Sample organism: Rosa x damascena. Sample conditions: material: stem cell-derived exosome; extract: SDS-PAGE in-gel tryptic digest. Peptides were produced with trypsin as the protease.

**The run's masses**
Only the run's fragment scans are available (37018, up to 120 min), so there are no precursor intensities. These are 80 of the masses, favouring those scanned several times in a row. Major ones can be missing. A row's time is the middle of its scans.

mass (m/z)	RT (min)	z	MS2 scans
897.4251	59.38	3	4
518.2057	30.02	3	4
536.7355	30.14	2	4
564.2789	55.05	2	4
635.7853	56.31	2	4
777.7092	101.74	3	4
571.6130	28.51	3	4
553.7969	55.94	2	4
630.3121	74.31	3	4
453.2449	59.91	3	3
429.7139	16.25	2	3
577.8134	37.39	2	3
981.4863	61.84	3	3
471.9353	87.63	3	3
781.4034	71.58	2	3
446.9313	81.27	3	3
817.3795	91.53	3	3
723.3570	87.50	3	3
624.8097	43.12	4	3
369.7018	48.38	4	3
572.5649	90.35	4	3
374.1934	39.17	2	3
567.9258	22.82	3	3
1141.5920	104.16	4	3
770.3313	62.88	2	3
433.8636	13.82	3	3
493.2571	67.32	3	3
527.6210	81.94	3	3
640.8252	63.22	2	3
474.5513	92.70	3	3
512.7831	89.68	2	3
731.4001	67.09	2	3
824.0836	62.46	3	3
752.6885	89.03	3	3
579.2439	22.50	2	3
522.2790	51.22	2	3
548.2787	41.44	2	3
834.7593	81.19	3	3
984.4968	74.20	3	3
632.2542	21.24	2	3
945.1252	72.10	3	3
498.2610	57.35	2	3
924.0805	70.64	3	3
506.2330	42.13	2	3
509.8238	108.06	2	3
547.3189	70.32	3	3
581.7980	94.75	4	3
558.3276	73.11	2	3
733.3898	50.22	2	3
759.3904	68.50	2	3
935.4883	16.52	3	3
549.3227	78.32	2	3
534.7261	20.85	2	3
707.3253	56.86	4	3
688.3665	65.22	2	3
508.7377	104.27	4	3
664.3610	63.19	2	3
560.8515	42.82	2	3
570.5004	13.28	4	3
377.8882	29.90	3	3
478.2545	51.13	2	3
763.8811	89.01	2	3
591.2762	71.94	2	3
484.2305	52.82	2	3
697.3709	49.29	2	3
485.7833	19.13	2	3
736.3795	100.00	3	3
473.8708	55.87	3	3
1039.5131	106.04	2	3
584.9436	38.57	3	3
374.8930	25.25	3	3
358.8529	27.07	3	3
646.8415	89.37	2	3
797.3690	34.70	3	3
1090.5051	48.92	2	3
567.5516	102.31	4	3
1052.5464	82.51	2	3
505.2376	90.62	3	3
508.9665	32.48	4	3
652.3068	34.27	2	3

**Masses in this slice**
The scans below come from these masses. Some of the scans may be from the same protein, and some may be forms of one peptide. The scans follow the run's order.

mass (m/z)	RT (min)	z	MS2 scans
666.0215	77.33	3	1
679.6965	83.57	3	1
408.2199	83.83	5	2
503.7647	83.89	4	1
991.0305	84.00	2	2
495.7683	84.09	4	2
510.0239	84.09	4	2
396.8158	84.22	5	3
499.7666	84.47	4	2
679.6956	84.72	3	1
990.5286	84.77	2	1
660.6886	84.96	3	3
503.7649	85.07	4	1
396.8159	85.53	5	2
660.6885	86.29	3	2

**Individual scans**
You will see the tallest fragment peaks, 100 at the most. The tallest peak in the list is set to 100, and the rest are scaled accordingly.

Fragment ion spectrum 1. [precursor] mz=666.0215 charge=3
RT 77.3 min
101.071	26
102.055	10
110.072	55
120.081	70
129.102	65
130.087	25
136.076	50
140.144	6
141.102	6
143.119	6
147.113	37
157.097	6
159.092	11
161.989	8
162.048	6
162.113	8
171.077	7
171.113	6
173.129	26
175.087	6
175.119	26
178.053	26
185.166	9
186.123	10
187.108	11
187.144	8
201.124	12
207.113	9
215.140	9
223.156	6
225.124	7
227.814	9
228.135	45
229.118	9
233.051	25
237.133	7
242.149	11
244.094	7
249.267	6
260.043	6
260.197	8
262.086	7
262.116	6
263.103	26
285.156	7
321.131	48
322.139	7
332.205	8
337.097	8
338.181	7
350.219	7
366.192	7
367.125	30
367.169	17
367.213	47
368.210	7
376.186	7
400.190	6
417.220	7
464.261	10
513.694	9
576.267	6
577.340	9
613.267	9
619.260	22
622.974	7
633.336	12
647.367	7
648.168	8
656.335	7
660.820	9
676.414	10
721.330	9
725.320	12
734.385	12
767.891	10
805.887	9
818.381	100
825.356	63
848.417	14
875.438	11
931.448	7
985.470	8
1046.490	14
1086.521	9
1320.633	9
Hits:
1. LNVHLVPHTHDDVGW(+15.99)LK (highly likely, 90%)
Explained peaks: imm. H = 110.07 | y1-H2O = 129.10 | y1-NH3 = 130.09 | y1 = 147.11 | imm. W = 159.09 | b2 = 228.14 | y2 = 260.20 | b4 = 464.26 | b5 = 577.34 | y11++ = 660.82 | b6 = 676.41 | b14++ = 767.89 | y7 = 848.42 | y8 = 985.47 | y9 = 1086.52 | y11 = 1320.63

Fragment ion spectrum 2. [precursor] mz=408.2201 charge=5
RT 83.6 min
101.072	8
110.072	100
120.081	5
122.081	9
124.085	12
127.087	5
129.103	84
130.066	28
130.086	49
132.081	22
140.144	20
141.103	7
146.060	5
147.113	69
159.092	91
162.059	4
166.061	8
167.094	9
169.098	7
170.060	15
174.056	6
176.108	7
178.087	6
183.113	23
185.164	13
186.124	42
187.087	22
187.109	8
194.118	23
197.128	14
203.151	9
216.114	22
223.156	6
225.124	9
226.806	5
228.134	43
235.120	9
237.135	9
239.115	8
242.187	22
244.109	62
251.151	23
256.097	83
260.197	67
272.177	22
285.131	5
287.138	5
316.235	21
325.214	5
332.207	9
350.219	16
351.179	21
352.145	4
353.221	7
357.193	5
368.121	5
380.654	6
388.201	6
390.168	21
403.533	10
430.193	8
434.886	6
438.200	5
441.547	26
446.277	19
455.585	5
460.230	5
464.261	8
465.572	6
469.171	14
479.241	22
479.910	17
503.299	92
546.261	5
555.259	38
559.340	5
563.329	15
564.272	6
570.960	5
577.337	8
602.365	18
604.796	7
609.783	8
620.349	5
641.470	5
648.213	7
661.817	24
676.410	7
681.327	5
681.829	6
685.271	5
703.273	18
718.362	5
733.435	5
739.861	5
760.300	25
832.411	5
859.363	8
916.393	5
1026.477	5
Hits:
1. LNVHLVPHTH(+57.02)DDVGWLK (about even, 45%)
2. LNVHLVPH(+57.02)THDDVGWLK (less likely, 15%)
3. LNVHLVPHTHDD(+57.02)VGWLK (less likely, 10%)
4. LNVHLVPHTHD(+57.02)DVGWLK (less likely, 5%)
5. something else (less likely, 25%)
Explained peaks (top candidate): imm. H = 110.07 | y1-H2O = 129.10 | y1-NH3 = 130.09 | y1 = 147.11 | imm. W = 159.09 | b2 = 228.13 | y2-H2O = 242.19 | y2 = 260.20 | int. VHL = 350.22 | int. NVH = 351.18 | int. GWL = 357.19 | y3 = 446.28 | b4 = 464.26 | b12+++ = 479.24 | y4 = 503.30 | b5-H2O = 559.34 | y9++ = 564.27 | y14+++ = 570.96 | b5 = 577.34 | y5 = 602.37 | b6 = 676.41 | y11++ = 681.33 | y11++ 13C = 681.83 | b12++ = 718.36 | int. PHTH(+57.02)DD = 760.30 | y7 = 832.41

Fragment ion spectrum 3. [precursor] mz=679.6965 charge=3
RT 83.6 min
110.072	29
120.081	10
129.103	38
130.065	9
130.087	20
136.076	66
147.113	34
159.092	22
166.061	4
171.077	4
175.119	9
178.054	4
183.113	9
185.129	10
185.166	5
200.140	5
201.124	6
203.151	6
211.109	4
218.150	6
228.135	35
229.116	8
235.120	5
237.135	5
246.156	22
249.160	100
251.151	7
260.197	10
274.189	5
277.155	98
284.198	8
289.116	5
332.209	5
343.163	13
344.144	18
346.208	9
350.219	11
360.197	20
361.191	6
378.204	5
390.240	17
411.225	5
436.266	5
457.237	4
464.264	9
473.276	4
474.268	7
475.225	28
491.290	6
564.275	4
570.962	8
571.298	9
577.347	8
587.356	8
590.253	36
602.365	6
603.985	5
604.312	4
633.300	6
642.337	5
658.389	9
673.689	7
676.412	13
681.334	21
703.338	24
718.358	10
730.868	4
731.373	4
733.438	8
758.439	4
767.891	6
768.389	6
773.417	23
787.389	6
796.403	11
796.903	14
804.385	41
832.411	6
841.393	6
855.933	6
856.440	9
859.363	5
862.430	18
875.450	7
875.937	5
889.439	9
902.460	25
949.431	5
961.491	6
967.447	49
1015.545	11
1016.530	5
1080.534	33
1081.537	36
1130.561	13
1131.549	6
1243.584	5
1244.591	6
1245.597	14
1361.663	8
Hits:
1. LNVHLVPHTH(+57.02)DDVGWLK (less likely, 30%)
2. LNVHLVPHTHD(+57.02)DVGWLK (less likely, 20%)
3. LNVHLVPHTHDD(+57.02)VGWLK (less likely, 20%)
4. LNVHLVPH(+57.02)THDDVGWLK (less likely, 5%)
5. something else (less likely, 25%)
Explained peaks (top candidate): imm. H = 110.07 | y1-H2O = 129.10 | y1-NH3 = 130.09 | y1 = 147.11 | imm. W = 159.09 | a2 = 200.14 | b2-NH3 = 211.11 | b2 = 228.14 | y2 = 260.20 | int. VHL = 350.22 | a4 = 436.27 | b4 = 464.26 | y9++ = 564.28 | y14+++ = 570.96 | y14+++ 13C = 571.30 | b5 = 577.35 | y5 = 602.37 | y15+++ = 603.99 | prec-H2O+++ = 673.69 | b6 = 676.41 | y11++ = 681.33 | b12++ = 718.36 | y12++ = 730.87 | y12++ 13C = 731.37 | b13++ = 767.89 | b13++ 13C = 768.39 | b14-H2O++ = 787.39 | b14++ = 796.40 | b14++ 13C = 796.90 | y7 = 832.41 | y14++ = 855.93 | y14++ 13C = 856.44 | b15++ = 889.44 | y11 = 1361.66

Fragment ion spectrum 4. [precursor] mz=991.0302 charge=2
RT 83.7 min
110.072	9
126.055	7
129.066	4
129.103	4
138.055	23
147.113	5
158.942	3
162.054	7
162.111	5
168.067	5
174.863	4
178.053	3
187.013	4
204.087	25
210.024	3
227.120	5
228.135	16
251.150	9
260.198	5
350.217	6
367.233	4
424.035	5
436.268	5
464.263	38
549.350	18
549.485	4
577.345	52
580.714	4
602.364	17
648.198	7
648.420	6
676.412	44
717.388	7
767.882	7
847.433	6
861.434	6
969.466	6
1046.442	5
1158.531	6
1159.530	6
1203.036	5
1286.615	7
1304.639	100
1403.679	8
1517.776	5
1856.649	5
Hits:
1. LNVHLVPHTHDDVGWLK at M+1 (almost certain, 99%)
Explained peaks: imm. H = 110.07 | y1-H2O = 129.10 | y1 = 147.11 | b2 = 228.14 | int. HL = 251.15 | y2 = 260.20 | int. VHL = 350.22 | a4 = 436.27 | b4 = 464.26 | a5 = 549.35 | b5 = 577.35 | y5 = 602.36 | a6 = 648.42 | b6 = 676.41 | y6 = 717.39 | b14++ = 767.88 | y8 = 969.47 | y11-H2O = 1286.62 | y11 = 1304.64 | y12 = 1403.68 | b14-NH3 = 1517.78

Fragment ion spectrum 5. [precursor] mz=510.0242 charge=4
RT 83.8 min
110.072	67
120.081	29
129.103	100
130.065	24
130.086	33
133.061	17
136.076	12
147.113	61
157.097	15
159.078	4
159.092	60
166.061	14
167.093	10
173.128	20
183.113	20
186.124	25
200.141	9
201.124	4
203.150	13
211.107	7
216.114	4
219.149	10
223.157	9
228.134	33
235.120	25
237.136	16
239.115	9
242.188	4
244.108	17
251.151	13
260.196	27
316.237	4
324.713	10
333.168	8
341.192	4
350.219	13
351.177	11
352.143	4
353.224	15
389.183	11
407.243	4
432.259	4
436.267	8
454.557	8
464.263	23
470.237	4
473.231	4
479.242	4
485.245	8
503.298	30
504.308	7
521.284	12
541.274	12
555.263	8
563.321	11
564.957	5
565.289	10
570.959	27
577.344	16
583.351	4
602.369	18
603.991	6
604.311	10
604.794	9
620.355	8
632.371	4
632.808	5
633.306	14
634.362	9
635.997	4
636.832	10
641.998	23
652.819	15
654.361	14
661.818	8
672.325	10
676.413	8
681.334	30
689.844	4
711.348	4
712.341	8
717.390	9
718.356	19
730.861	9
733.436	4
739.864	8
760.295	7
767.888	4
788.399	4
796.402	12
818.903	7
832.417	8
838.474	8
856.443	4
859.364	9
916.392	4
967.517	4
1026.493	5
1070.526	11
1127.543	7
Against scan 1, the neutral mass is about 41.03 Da heavier. The peaks in common include scan 1's b2, b4, b5, b6, y1 and y2. Shifted by that mass, divided by the ion's charge: scan 1's y11++ to 681.33.
Hits:
1. LNVHLVPH(+57.02)THDDVGWLK (about even, 55%)
2. LNVHLVPHTH(+57.02)DDVGWLK (less likely, 20%)
3. something else (less likely, 25%)
Explained peaks (top candidate): imm. H = 110.07 | y1-H2O = 129.10 | y1-NH3 = 130.09 | y1 = 147.11 | int. VG = 157.10 | imm. W = 159.09 | a2 = 200.14 | b2-NH3 = 211.11 | int. GW-CO = 216.11 | int. HL-CO = 223.16 | b2 = 228.13 | int. VH = 237.14 | int. TH = 239.12 | y2-H2O = 242.19 | int. GW = 244.11 | int. HL = 251.15 | y2 = 260.20 | int. VHL = 350.22 | int. NVH = 351.18 | a4 = 436.27 | y11+++ = 454.56 | b4 = 464.26 | b12+++ = 479.24 | y8++ = 485.25 | y4 = 503.30 | y14+++ = 570.96 | b5 = 577.34 | y5 = 602.37 | y15+++ = 603.99 | y10++ = 632.81 | y16+++ = 642.00 | y11-H2O++ = 672.33 | b6 = 676.41 | y11++ = 681.33 | y6 = 717.39 | b12++ = 718.36 | y12++ = 730.86 | b13++ = 767.89 | b14++ = 796.40 | y7 = 832.42 | y9 = 1070.53

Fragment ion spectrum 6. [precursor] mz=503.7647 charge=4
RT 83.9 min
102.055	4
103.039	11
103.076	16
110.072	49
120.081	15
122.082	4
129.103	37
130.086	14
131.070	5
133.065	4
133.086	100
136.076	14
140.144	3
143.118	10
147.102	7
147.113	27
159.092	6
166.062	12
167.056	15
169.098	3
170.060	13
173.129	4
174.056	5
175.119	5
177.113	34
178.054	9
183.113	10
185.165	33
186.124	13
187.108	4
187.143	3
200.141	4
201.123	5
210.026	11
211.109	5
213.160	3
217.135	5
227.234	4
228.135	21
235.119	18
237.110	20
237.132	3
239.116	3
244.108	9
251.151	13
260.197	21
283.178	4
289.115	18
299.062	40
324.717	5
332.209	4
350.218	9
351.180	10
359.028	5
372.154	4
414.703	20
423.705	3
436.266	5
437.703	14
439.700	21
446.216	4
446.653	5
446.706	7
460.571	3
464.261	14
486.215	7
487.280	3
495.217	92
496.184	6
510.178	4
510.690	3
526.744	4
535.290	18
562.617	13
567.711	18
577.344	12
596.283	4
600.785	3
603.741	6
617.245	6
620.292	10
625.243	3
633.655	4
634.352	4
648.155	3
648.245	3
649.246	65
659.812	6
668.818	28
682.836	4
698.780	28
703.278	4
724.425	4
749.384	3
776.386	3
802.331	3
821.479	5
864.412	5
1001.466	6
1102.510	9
Compared with scan 1, this peptide measures about 15.99 Da heavier. Recurring here: that scan's b2, b4, b5, y1 and y2. Shifted by that mass, divided by the ion's charge: that scan's y7 to 864.41, y8 to 1001.47, y9 to 1102.51, y11++ to 668.82.
Hits:
1. LNVHLVPHTHDDVGW(+31.99)LK (highly likely, 90%)
Explained peaks: imm. H = 110.07 | y1-H2O = 129.10 | y1-NH3 = 130.09 | y1 = 147.11 | imm. W = 159.09 | a2 = 200.14 | b2-NH3 = 211.11 | b2 = 228.14 | y2 = 260.20 | int. VHL = 350.22 | int. NVH = 351.18 | y7-H2O++ = 423.71 | a4 = 436.27 | y11+++ = 446.22 | b4 = 464.26 | y4 = 535.29 | y14+++ = 562.62 | b5 = 577.34 | y10++ = 620.29 | y16+++ = 633.66 | y5 = 634.35 | y11-H2O++ = 659.81 | y11++ = 668.82 | int. PHTHDD = 703.28 | y6 = 749.38 | y7 = 864.41 | y8 = 1001.47 | y9 = 1102.51

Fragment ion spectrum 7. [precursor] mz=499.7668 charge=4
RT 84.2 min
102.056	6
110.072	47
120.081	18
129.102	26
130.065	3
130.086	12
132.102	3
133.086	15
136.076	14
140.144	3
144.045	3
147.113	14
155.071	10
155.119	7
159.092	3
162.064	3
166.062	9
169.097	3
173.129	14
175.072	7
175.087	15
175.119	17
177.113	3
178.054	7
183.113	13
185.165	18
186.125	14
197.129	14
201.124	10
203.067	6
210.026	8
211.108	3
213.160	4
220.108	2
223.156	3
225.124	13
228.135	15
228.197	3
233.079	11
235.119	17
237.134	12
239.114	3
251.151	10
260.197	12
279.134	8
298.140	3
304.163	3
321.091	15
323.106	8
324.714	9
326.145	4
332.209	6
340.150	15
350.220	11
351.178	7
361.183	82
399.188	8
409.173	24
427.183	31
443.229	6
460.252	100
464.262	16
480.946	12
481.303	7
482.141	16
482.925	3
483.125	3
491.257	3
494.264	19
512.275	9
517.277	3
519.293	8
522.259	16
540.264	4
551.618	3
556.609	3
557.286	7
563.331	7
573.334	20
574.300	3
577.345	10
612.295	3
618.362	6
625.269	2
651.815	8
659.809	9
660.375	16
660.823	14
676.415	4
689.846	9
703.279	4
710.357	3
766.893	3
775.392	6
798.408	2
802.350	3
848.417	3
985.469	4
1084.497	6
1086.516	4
The same neutral mass as scan 1, in a different charge state, but 7 min later. The peaks in common include that scan's b5, b6, y1, y2, y7, y8, y9 and y11++.
Hits:
1. LNVHLVPHTHDDVGW(+15.99)LK (more likely than not, 75%)
2. something else (less likely, 25%)
Explained peaks: imm. H = 110.07 | y1-H2O = 129.10 | y1-NH3 = 130.09 | y1 = 147.11 | imm. W = 159.09 | b2-NH3 = 211.11 | b2 = 228.14 | y2 = 260.20 | b4 = 464.26 | y4 = 519.29 | y14+++ = 557.29 | b5 = 577.35 | y10++ = 612.30 | y5 = 618.36 | y11-H2O++ = 651.82 | y11++ = 660.82 | b6 = 676.42 | b12++ = 689.85 | y12++ = 710.36 | y13++ = 766.89 | y7 = 848.42 | y8 = 985.47 | y9 = 1086.52

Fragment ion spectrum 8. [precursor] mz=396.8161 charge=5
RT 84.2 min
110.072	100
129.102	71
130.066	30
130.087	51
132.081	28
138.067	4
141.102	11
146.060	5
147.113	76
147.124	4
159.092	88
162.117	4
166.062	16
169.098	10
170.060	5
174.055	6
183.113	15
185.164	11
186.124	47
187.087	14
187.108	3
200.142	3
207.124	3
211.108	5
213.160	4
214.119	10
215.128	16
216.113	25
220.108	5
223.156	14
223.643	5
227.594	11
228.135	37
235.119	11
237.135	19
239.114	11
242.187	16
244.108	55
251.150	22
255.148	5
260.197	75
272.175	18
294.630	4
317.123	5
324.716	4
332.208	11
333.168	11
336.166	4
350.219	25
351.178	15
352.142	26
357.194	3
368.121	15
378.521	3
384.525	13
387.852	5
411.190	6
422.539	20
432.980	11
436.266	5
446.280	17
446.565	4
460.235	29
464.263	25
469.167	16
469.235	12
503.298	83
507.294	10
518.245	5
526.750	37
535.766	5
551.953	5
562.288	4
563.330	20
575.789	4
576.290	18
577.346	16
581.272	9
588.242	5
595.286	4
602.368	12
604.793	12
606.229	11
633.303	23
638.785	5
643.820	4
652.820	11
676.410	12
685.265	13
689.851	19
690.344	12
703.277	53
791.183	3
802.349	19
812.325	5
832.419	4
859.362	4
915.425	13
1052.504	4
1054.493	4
Against scan 1, the neutral mass is about 16.00 Da lighter. The peaks in common include scan 1's b2, b4, b5, b6, y1 and y2. Shifted by that mass, divided by the ion's charge: scan 1's y7 to 832.42, y11++ to 652.82.
Hits:
1. LNVHLVPHTHDDVGWLK (almost certain, 99%)
Explained peaks: imm. H = 110.07 | y1-H2O = 129.10 | y1-NH3 = 130.09 | y1 = 147.11 | imm. W = 159.09 | int. LV-CO = 185.16 | int. NV-CO = 186.12 | a2 = 200.14 | int. PH-CO = 207.12 | b2-NH3 = 211.11 | int. LV = 213.16 | int. NV = 214.12 | y3-NH3++ = 215.13 | int. GW-CO = 216.11 | int. HL-CO = 223.16 | y3++ = 223.64 | b2 = 228.14 | int. PH = 235.12 | int. VH = 237.14 | int. HT = 239.11 | y2-H2O = 242.19 | int. GW = 244.11 | int. HL = 251.15 | y2 = 260.20 | int. PHT = 336.17 | int. VHL = 350.22 | int. NVH = 351.18 | int. GWL = 357.19 | int. HDD = 368.12 | a4 = 436.27 | y3 = 446.28 | b12+++ = 460.24 | b4 = 464.26 | int. THDD = 469.17 | y4 = 503.30 | y9++ = 535.77 | y14+++ = 551.95 | b5 = 577.35 | y10-H2O++ = 595.29 | y5 = 602.37 | y11-H2O++ = 643.82 | y11++ = 652.82 | b6 = 676.41 | b12++ = 689.85 | int. PHTHDD = 703.28 | y7 = 832.42 | y9-H2O = 1052.50

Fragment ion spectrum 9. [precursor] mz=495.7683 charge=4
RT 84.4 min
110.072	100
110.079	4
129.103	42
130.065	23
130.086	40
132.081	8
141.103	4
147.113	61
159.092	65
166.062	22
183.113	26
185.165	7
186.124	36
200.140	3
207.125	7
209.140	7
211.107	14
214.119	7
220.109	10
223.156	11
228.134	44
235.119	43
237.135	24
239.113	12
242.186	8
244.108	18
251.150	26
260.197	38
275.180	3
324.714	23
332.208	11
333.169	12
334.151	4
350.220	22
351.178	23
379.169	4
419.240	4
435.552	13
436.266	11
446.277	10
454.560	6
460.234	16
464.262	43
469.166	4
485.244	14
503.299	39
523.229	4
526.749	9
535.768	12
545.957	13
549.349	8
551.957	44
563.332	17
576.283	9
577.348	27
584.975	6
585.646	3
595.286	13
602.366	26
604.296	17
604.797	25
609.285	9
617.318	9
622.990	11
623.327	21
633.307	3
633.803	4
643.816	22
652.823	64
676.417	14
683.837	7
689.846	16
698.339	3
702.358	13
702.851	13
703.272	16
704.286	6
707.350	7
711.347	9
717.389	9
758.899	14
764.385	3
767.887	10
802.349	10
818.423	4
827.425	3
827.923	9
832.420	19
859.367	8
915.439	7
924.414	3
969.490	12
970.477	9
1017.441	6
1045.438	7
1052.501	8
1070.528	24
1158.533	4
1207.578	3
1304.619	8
The same neutral mass as scan 8, in a different charge state and at about the same time. The peaks in common include that scan's y2, y3, y4, y5, y7, y9++, y11++ and y14+++.
Hits:
1. LNVHLVPHTHDDVGWLK (almost certain, 99%)
Explained peaks: imm. H = 110.07 | y1-H2O = 129.10 | y1-NH3 = 130.09 | y1 = 147.11 | imm. W = 159.09 | int. NV-CO = 186.12 | a2 = 200.14 | int. PH-CO = 207.13 | int. VH-CO = 209.14 | b2-NH3 = 211.11 | int. NV = 214.12 | int. HL-CO = 223.16 | b2 = 228.13 | int. PH = 235.12 | int. VH = 237.14 | int. HT = 239.11 | y2-H2O = 242.19 | int. GW = 244.11 | int. HL = 251.15 | y2 = 260.20 | int. VHL = 350.22 | int. NVH = 351.18 | y11+++ = 435.55 | a4 = 436.27 | y3 = 446.28 | b12+++ = 460.23 | b4 = 464.26 | int. THDD = 469.17 | y8++ = 485.24 | y4 = 503.30 | y9++ = 535.77 | a5 = 549.35 | y14+++ = 551.96 | b5 = 577.35 | y15+++ = 584.98 | y10-H2O++ = 595.29 | y5 = 602.37 | y10++ = 604.30 | y10++ 13C = 604.80 | y16+++ = 622.99 | b11-H2O++ = 623.33 | y11-H2O++ = 643.82 | y11++ = 652.82 | b6 = 676.42 | b12++ = 689.85 | y12++ = 702.36 | y6 = 717.39 | y13++ = 758.90 | b14++ = 767.89 | y14-H2O++ = 818.42 | y14++ = 827.43 | y7 = 832.42 | y9 = 1070.53 | y10 = 1207.58

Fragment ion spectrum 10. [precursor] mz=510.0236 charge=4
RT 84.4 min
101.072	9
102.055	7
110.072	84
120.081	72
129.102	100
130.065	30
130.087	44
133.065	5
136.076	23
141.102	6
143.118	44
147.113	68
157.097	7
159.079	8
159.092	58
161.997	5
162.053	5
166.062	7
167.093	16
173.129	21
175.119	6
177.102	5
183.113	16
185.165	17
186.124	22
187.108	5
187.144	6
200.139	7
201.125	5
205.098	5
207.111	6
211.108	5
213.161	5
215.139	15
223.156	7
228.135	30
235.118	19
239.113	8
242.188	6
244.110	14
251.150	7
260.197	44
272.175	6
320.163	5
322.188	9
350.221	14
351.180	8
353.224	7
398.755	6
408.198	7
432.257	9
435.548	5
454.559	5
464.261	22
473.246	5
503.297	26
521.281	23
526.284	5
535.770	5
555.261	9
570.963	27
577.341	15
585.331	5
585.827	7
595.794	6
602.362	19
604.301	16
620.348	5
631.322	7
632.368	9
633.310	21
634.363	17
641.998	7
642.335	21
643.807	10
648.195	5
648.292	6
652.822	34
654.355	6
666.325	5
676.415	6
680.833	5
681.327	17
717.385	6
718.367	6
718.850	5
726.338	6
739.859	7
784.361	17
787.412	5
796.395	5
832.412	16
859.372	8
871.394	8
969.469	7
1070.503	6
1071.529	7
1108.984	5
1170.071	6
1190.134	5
Hits:
1. LNVHLVPH(+57.02)THDDVGWLK (about even, 45%)
2. LNVH(+57.02)LVPHTHDDVGWLK (less likely, 15%)
3. something else (about even, 40%)
Explained peaks (top candidate): imm. H = 110.07 | y1-H2O = 129.10 | y1-NH3 = 130.09 | y1 = 147.11 | imm. W = 159.09 | a2 = 200.14 | b2-NH3 = 211.11 | b2 = 228.14 | y2-H2O = 242.19 | y2 = 260.20 | int. VHL = 350.22 | int. NVH = 351.18 | y7-NH3++ = 408.20 | y11+++ = 454.56 | b4 = 464.26 | y4 = 503.30 | b9-NH3++ = 526.28 | y9++ = 535.77 | y14+++ = 570.96 | b5 = 577.34 | y5-NH3 = 585.33 | y5 = 602.36 | y16+++ = 642.00 | b6 = 676.42 | y11++ = 681.33 | y6 = 717.39 | b12++ = 718.37 | y13++ = 787.41 | b14++ = 796.40 | y7 = 832.41 | y8 = 969.47

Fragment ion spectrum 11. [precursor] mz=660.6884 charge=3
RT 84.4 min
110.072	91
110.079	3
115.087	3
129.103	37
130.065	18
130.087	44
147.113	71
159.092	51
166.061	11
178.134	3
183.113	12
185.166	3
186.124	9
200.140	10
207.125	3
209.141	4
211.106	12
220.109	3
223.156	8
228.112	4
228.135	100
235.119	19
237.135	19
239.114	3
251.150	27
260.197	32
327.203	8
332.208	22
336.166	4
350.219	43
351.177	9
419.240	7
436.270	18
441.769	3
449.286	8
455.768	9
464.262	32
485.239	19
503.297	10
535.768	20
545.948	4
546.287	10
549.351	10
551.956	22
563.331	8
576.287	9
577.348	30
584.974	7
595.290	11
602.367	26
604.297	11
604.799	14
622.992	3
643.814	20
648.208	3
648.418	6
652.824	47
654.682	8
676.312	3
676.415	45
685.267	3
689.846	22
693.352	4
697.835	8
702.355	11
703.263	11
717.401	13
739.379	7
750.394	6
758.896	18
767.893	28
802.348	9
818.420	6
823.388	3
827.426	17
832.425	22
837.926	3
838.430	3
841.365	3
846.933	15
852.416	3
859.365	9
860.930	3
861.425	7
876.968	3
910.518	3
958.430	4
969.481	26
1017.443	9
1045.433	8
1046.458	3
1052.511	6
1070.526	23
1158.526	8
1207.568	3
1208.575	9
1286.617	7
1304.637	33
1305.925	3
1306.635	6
The same neutral mass as scan 9, in a different charge state and at about the same time. Recurring here: scan 9's y10++, y11++, y12++, y13++, y14++, y14+++, y15+++ and y16+++.
Hits:
1. LNVHLVPHTHDDVGWLK (almost certain, 99%)
Explained peaks: imm. H = 110.07 | y1-H2O = 129.10 | y1-NH3 = 130.09 | y1 = 147.11 | imm. W = 159.09 | a2 = 200.14 | int. PH-CO = 207.13 | int. VH-CO = 209.14 | b2-NH3 = 211.11 | int. HL-CO = 223.16 | b2 = 228.14 | int. PH = 235.12 | int. VH = 237.14 | int. HT = 239.11 | int. HL = 251.15 | y2 = 260.20 | b3 = 327.20 | int. PHT = 336.17 | int. VHL = 350.22 | int. NVH = 351.18 | a4 = 436.27 | int. VHLV = 449.29 | b8++ = 455.77 | b4 = 464.26 | y8++ = 485.24 | y4 = 503.30 | y9++ = 535.77 | a5 = 549.35 | y14+++ = 551.96 | b5 = 577.35 | y15+++ = 584.97 | y10-H2O++ = 595.29 | y5 = 602.37 | y10++ = 604.30 | y10++ 13C = 604.80 | y16+++ = 622.99 | y11-H2O++ = 643.81 | a6 = 648.42 | y11++ = 652.82 | prec-H2O+++ = 654.68 | b6 = 676.42 | b12++ = 689.85 | y12-H2O++ = 693.35 | y12++ = 702.36 | y6 = 717.40 | b13++ = 739.38 | y13-NH3++ = 750.39 | y13++ = 758.90 | b14++ = 767.89 | y14-H2O++ = 818.42 | y14++ = 827.43 | y7 = 832.43 | b15-NH3++ = 852.42 | b15++ = 860.93 | b15++ 13C = 861.43 | y15++ = 876.97 | b8 = 910.52 | y8 = 969.48 | y9-H2O = 1052.51 | y9 = 1070.53 | y11-H2O = 1286.62 | y11 = 1304.64

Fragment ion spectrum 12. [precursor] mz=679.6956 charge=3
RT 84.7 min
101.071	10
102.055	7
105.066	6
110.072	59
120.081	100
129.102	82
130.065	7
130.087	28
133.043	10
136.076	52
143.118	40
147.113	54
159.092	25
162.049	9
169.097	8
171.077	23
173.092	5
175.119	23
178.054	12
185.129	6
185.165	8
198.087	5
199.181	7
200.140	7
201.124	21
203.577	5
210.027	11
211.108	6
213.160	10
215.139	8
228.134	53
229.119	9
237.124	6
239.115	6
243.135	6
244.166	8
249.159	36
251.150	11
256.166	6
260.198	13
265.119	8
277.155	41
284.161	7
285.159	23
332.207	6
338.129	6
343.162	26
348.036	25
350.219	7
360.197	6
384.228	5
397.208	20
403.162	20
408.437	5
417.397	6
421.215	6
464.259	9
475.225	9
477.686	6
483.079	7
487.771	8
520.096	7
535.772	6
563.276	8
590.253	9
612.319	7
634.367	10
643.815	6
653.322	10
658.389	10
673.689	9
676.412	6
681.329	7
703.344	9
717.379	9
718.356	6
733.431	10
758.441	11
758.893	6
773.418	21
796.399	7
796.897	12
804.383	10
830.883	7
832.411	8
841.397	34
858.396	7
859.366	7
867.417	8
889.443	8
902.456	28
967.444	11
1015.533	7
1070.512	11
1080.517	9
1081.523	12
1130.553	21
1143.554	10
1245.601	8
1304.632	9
Hits:
1. LNVH(+57.02)LVPHTHDDVGWLK (about even, 45%)
2. LNVHLVPH(+57.02)THDDVGWLK (less likely, 15%)
3. (+57.02)-LNVHLVPHTHDDVGWLK (less likely, 5%)
4. something else (less likely, 35%)
Explained peaks (top candidate): imm. H = 110.07 | y1-H2O = 129.10 | y1-NH3 = 130.09 | y1 = 147.11 | imm. W = 159.09 | a2 = 200.14 | b2-NH3 = 211.11 | b2 = 228.13 | y2 = 260.20 | y9++ = 535.77 | b5 = 634.37 | y11-H2O++ = 643.82 | prec-H2O+++ = 673.69 | b12++ = 718.36 | b6 = 733.43 | y13++ = 758.89 | b14++ = 796.40 | b14++ 13C = 796.90 | y7 = 832.41 | b15++ = 889.44 | y9 = 1070.51 | y11 = 1304.63

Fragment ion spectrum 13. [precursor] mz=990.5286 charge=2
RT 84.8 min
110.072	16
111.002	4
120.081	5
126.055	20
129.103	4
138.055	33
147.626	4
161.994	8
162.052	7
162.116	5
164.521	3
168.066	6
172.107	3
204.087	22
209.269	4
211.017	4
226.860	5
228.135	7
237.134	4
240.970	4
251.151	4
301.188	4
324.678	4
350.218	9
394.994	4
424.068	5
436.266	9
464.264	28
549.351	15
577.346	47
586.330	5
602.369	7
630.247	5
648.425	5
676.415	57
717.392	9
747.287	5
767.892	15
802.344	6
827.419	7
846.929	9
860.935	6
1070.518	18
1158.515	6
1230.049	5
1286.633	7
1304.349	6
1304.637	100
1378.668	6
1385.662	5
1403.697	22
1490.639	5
The same neutral mass as scan 11, at another charge and at about the same time. Shared peaks include that scan's b6, b14++, b15++, y5, y6, y9, y11 and y14++.
Hits:
1. LNVHLVPHTHDDVGWLK (almost certain, 99%)
Explained peaks: imm. H = 110.07 | y1-H2O = 129.10 | b2 = 228.14 | int. VH = 237.13 | int. HL = 251.15 | int. VHL = 350.22 | a4 = 436.27 | b4 = 464.26 | a5 = 549.35 | b5 = 577.35 | y5 = 602.37 | b6 = 676.42 | y6 = 717.39 | b14++ = 767.89 | y14++ = 827.42 | b15++ = 860.94 | y9 = 1070.52 | y11-H2O = 1286.63 | y11 = 1304.64 | b12 = 1378.67 | y12 = 1403.70

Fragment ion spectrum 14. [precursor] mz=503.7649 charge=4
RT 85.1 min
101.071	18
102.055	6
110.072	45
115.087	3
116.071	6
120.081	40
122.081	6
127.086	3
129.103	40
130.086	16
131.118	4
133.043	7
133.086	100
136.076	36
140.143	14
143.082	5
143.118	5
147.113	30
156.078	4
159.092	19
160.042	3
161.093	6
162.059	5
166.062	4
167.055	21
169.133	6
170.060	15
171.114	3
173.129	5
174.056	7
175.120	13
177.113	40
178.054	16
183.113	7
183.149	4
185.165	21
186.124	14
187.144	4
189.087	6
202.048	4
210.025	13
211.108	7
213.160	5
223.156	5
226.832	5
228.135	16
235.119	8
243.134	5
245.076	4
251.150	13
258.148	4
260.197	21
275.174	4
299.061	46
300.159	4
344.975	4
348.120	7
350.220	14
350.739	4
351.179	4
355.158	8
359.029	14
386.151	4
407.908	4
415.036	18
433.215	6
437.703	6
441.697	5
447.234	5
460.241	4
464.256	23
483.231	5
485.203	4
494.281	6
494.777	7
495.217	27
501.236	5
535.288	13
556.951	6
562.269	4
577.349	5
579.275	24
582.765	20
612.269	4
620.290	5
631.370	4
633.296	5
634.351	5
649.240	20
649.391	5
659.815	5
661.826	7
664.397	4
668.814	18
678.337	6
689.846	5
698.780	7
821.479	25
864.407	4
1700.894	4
The same precursor as scan 6. Shared peaks include scan 6's b5, y1, y2, y4, y5, y7, y10++ and y11++.
Hits:
1. LNVHLVPHTHDDVGW(+31.99)LK (highly likely, 85%)
2. something else (less likely, 15%)
Explained peaks: imm. H = 110.07 | y1-H2O = 129.10 | y1-NH3 = 130.09 | y1 = 147.11 | imm. W = 159.09 | b2-NH3 = 211.11 | b2 = 228.14 | y2 = 260.20 | int. VHL = 350.22 | int. NVH = 351.18 | b4-NH3 = 447.23 | b12+++ = 460.24 | b4 = 464.26 | y8++ = 501.24 | y4 = 535.29 | b5 = 577.35 | y10++ = 620.29 | y5 = 634.35 | y11-H2O++ = 659.82 | y11++ = 668.81 | b12++ = 689.85 | y7 = 864.41

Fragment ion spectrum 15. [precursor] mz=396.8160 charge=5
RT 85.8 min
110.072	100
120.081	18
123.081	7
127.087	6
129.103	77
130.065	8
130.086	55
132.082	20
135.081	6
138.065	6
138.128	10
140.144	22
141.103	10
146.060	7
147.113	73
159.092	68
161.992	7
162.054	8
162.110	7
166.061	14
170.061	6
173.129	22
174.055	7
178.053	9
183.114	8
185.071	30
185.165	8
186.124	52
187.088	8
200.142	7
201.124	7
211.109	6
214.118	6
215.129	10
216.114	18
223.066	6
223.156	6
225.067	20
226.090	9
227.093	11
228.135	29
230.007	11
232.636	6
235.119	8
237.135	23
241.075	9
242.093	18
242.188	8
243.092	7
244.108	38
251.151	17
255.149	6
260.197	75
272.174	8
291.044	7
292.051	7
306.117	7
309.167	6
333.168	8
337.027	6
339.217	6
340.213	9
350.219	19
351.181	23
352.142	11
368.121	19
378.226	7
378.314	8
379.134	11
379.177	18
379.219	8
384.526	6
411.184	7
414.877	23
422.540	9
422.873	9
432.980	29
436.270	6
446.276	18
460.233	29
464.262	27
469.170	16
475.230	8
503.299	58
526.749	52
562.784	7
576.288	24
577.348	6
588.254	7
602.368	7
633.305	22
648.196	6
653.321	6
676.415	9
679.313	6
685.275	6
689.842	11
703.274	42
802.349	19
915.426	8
Same neutral mass as scan 11, in a different charge state. Shared peaks include scan 11's b4, b5, b6, b12++, y1, y2, y4 and y5.
Hits:
1. LNVHLVPHTHDDVGWLK (almost certain, 99%)
Explained peaks: imm. H = 110.07 | y1-H2O = 129.10 | y1-NH3 = 130.09 | y1 = 147.11 | imm. W = 159.09 | a2 = 200.14 | b2-NH3 = 211.11 | y3-NH3++ = 215.13 | b2 = 228.14 | b4++ = 232.64 | y2-H2O = 242.19 | y2 = 260.20 | int. VHL = 350.22 | int. HDD = 368.12 | a4 = 436.27 | y3 = 446.28 | b12+++ = 460.23 | b4 = 464.26 | int. THDD = 469.17 | y4 = 503.30 | b5 = 577.35 | int. PHTHD = 588.25 | y5 = 602.37 | b6 = 676.42 | b12++ = 689.84

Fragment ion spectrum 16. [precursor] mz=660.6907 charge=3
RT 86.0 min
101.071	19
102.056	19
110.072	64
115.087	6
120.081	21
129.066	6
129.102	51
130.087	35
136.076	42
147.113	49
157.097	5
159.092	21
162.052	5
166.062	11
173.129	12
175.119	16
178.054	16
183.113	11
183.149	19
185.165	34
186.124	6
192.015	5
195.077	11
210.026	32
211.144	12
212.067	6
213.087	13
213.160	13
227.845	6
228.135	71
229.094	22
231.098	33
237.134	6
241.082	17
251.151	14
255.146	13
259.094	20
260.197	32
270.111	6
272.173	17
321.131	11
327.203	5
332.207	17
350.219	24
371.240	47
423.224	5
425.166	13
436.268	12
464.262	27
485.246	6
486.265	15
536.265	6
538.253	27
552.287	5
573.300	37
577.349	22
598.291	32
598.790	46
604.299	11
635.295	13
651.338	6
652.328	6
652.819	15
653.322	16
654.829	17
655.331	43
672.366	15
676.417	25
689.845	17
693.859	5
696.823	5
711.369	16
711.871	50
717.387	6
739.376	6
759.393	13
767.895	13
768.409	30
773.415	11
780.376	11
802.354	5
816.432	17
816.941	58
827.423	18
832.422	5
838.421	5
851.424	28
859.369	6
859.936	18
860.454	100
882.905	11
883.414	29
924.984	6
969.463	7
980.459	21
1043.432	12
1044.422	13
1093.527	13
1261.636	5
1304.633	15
The same neutral mass as scan 8, at another charge, but 2 min later. Shared peaks include scan 8's b4, b5, b6, b12++, y1, y2, y7 and y11++.
Hits:
1. LNVHLVPHTHDDVGWLK (almost certain, 99%)
Explained peaks: imm. H = 110.07 | y1-H2O = 129.10 | y1-NH3 = 130.09 | y1 = 147.11 | imm. W = 159.09 | b2 = 228.14 | y2 = 260.20 | b3 = 327.20 | int. VHL = 350.22 | a4 = 436.27 | b4 = 464.26 | y8++ = 485.25 | y4-NH3 = 486.27 | b5 = 577.35 | y10++ = 604.30 | y11++ = 652.82 | y11++ 13C = 653.32 | b6 = 676.42 | b12++ = 689.85 | y6 = 717.39 | b13++ = 739.38 | b14-NH3++ = 759.39 | b14++ = 767.90 | y14++ = 827.42 | y7 = 832.42 | y16-H2O++ = 924.98 | y8 = 969.46 | y11 = 1304.63

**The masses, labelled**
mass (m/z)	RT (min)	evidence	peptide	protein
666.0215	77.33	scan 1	LNVHLVPHTHDDVGW(+15.99)LK	alpha-mannosidase (A0A2P6S6P6)
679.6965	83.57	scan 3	LNVHLVPHTH(+57.02)DDVGWLK (only a guess)	alpha-mannosidase (A0A2P6S6P6), if the peptide is right
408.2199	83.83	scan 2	LNVHLVPHTH(+57.02)DDVGWLK (only a guess)	alpha-mannosidase (A0A2P6S6P6), if the peptide is right
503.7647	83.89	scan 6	LNVHLVPHTHDDVGW(+31.99)LK	alpha-mannosidase (A0A2P6S6P6)
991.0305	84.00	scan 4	LNVHLVPHTHDDVGWLK at M+1	alpha-mannosidase (A0A2P6S6P6)
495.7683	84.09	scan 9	LNVHLVPHTHDDVGWLK	alpha-mannosidase (A0A2P6S6P6)
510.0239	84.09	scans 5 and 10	LNVHLVPH(+57.02)THDDVGWLK (uncertain)	alpha-mannosidase (A0A2P6S6P6), if the peptide is right
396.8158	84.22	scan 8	LNVHLVPHTHDDVGWLK	alpha-mannosidase (A0A2P6S6P6)
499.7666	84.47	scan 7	LNVHLVPHTHDDVGW(+15.99)LK (uncertain)	alpha-mannosidase (A0A2P6S6P6), if the peptide is right
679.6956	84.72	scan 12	LNVH(+57.02)LVPHTHDDVGWLK (only a guess)	alpha-mannosidase (A0A2P6S6P6), if the peptide is right
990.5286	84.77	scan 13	LNVHLVPHTHDDVGWLK	alpha-mannosidase (A0A2P6S6P6)
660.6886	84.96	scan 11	LNVHLVPHTHDDVGWLK	alpha-mannosidase (A0A2P6S6P6)
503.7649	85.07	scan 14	LNVHLVPHTHDDVGW(+31.99)LK	alpha-mannosidase (A0A2P6S6P6)
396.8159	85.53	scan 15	LNVHLVPHTHDDVGWLK	alpha-mannosidase (A0A2P6S6P6)
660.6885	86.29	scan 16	LNVHLVPHTHDDVGWLK	alpha-mannosidase (A0A2P6S6P6)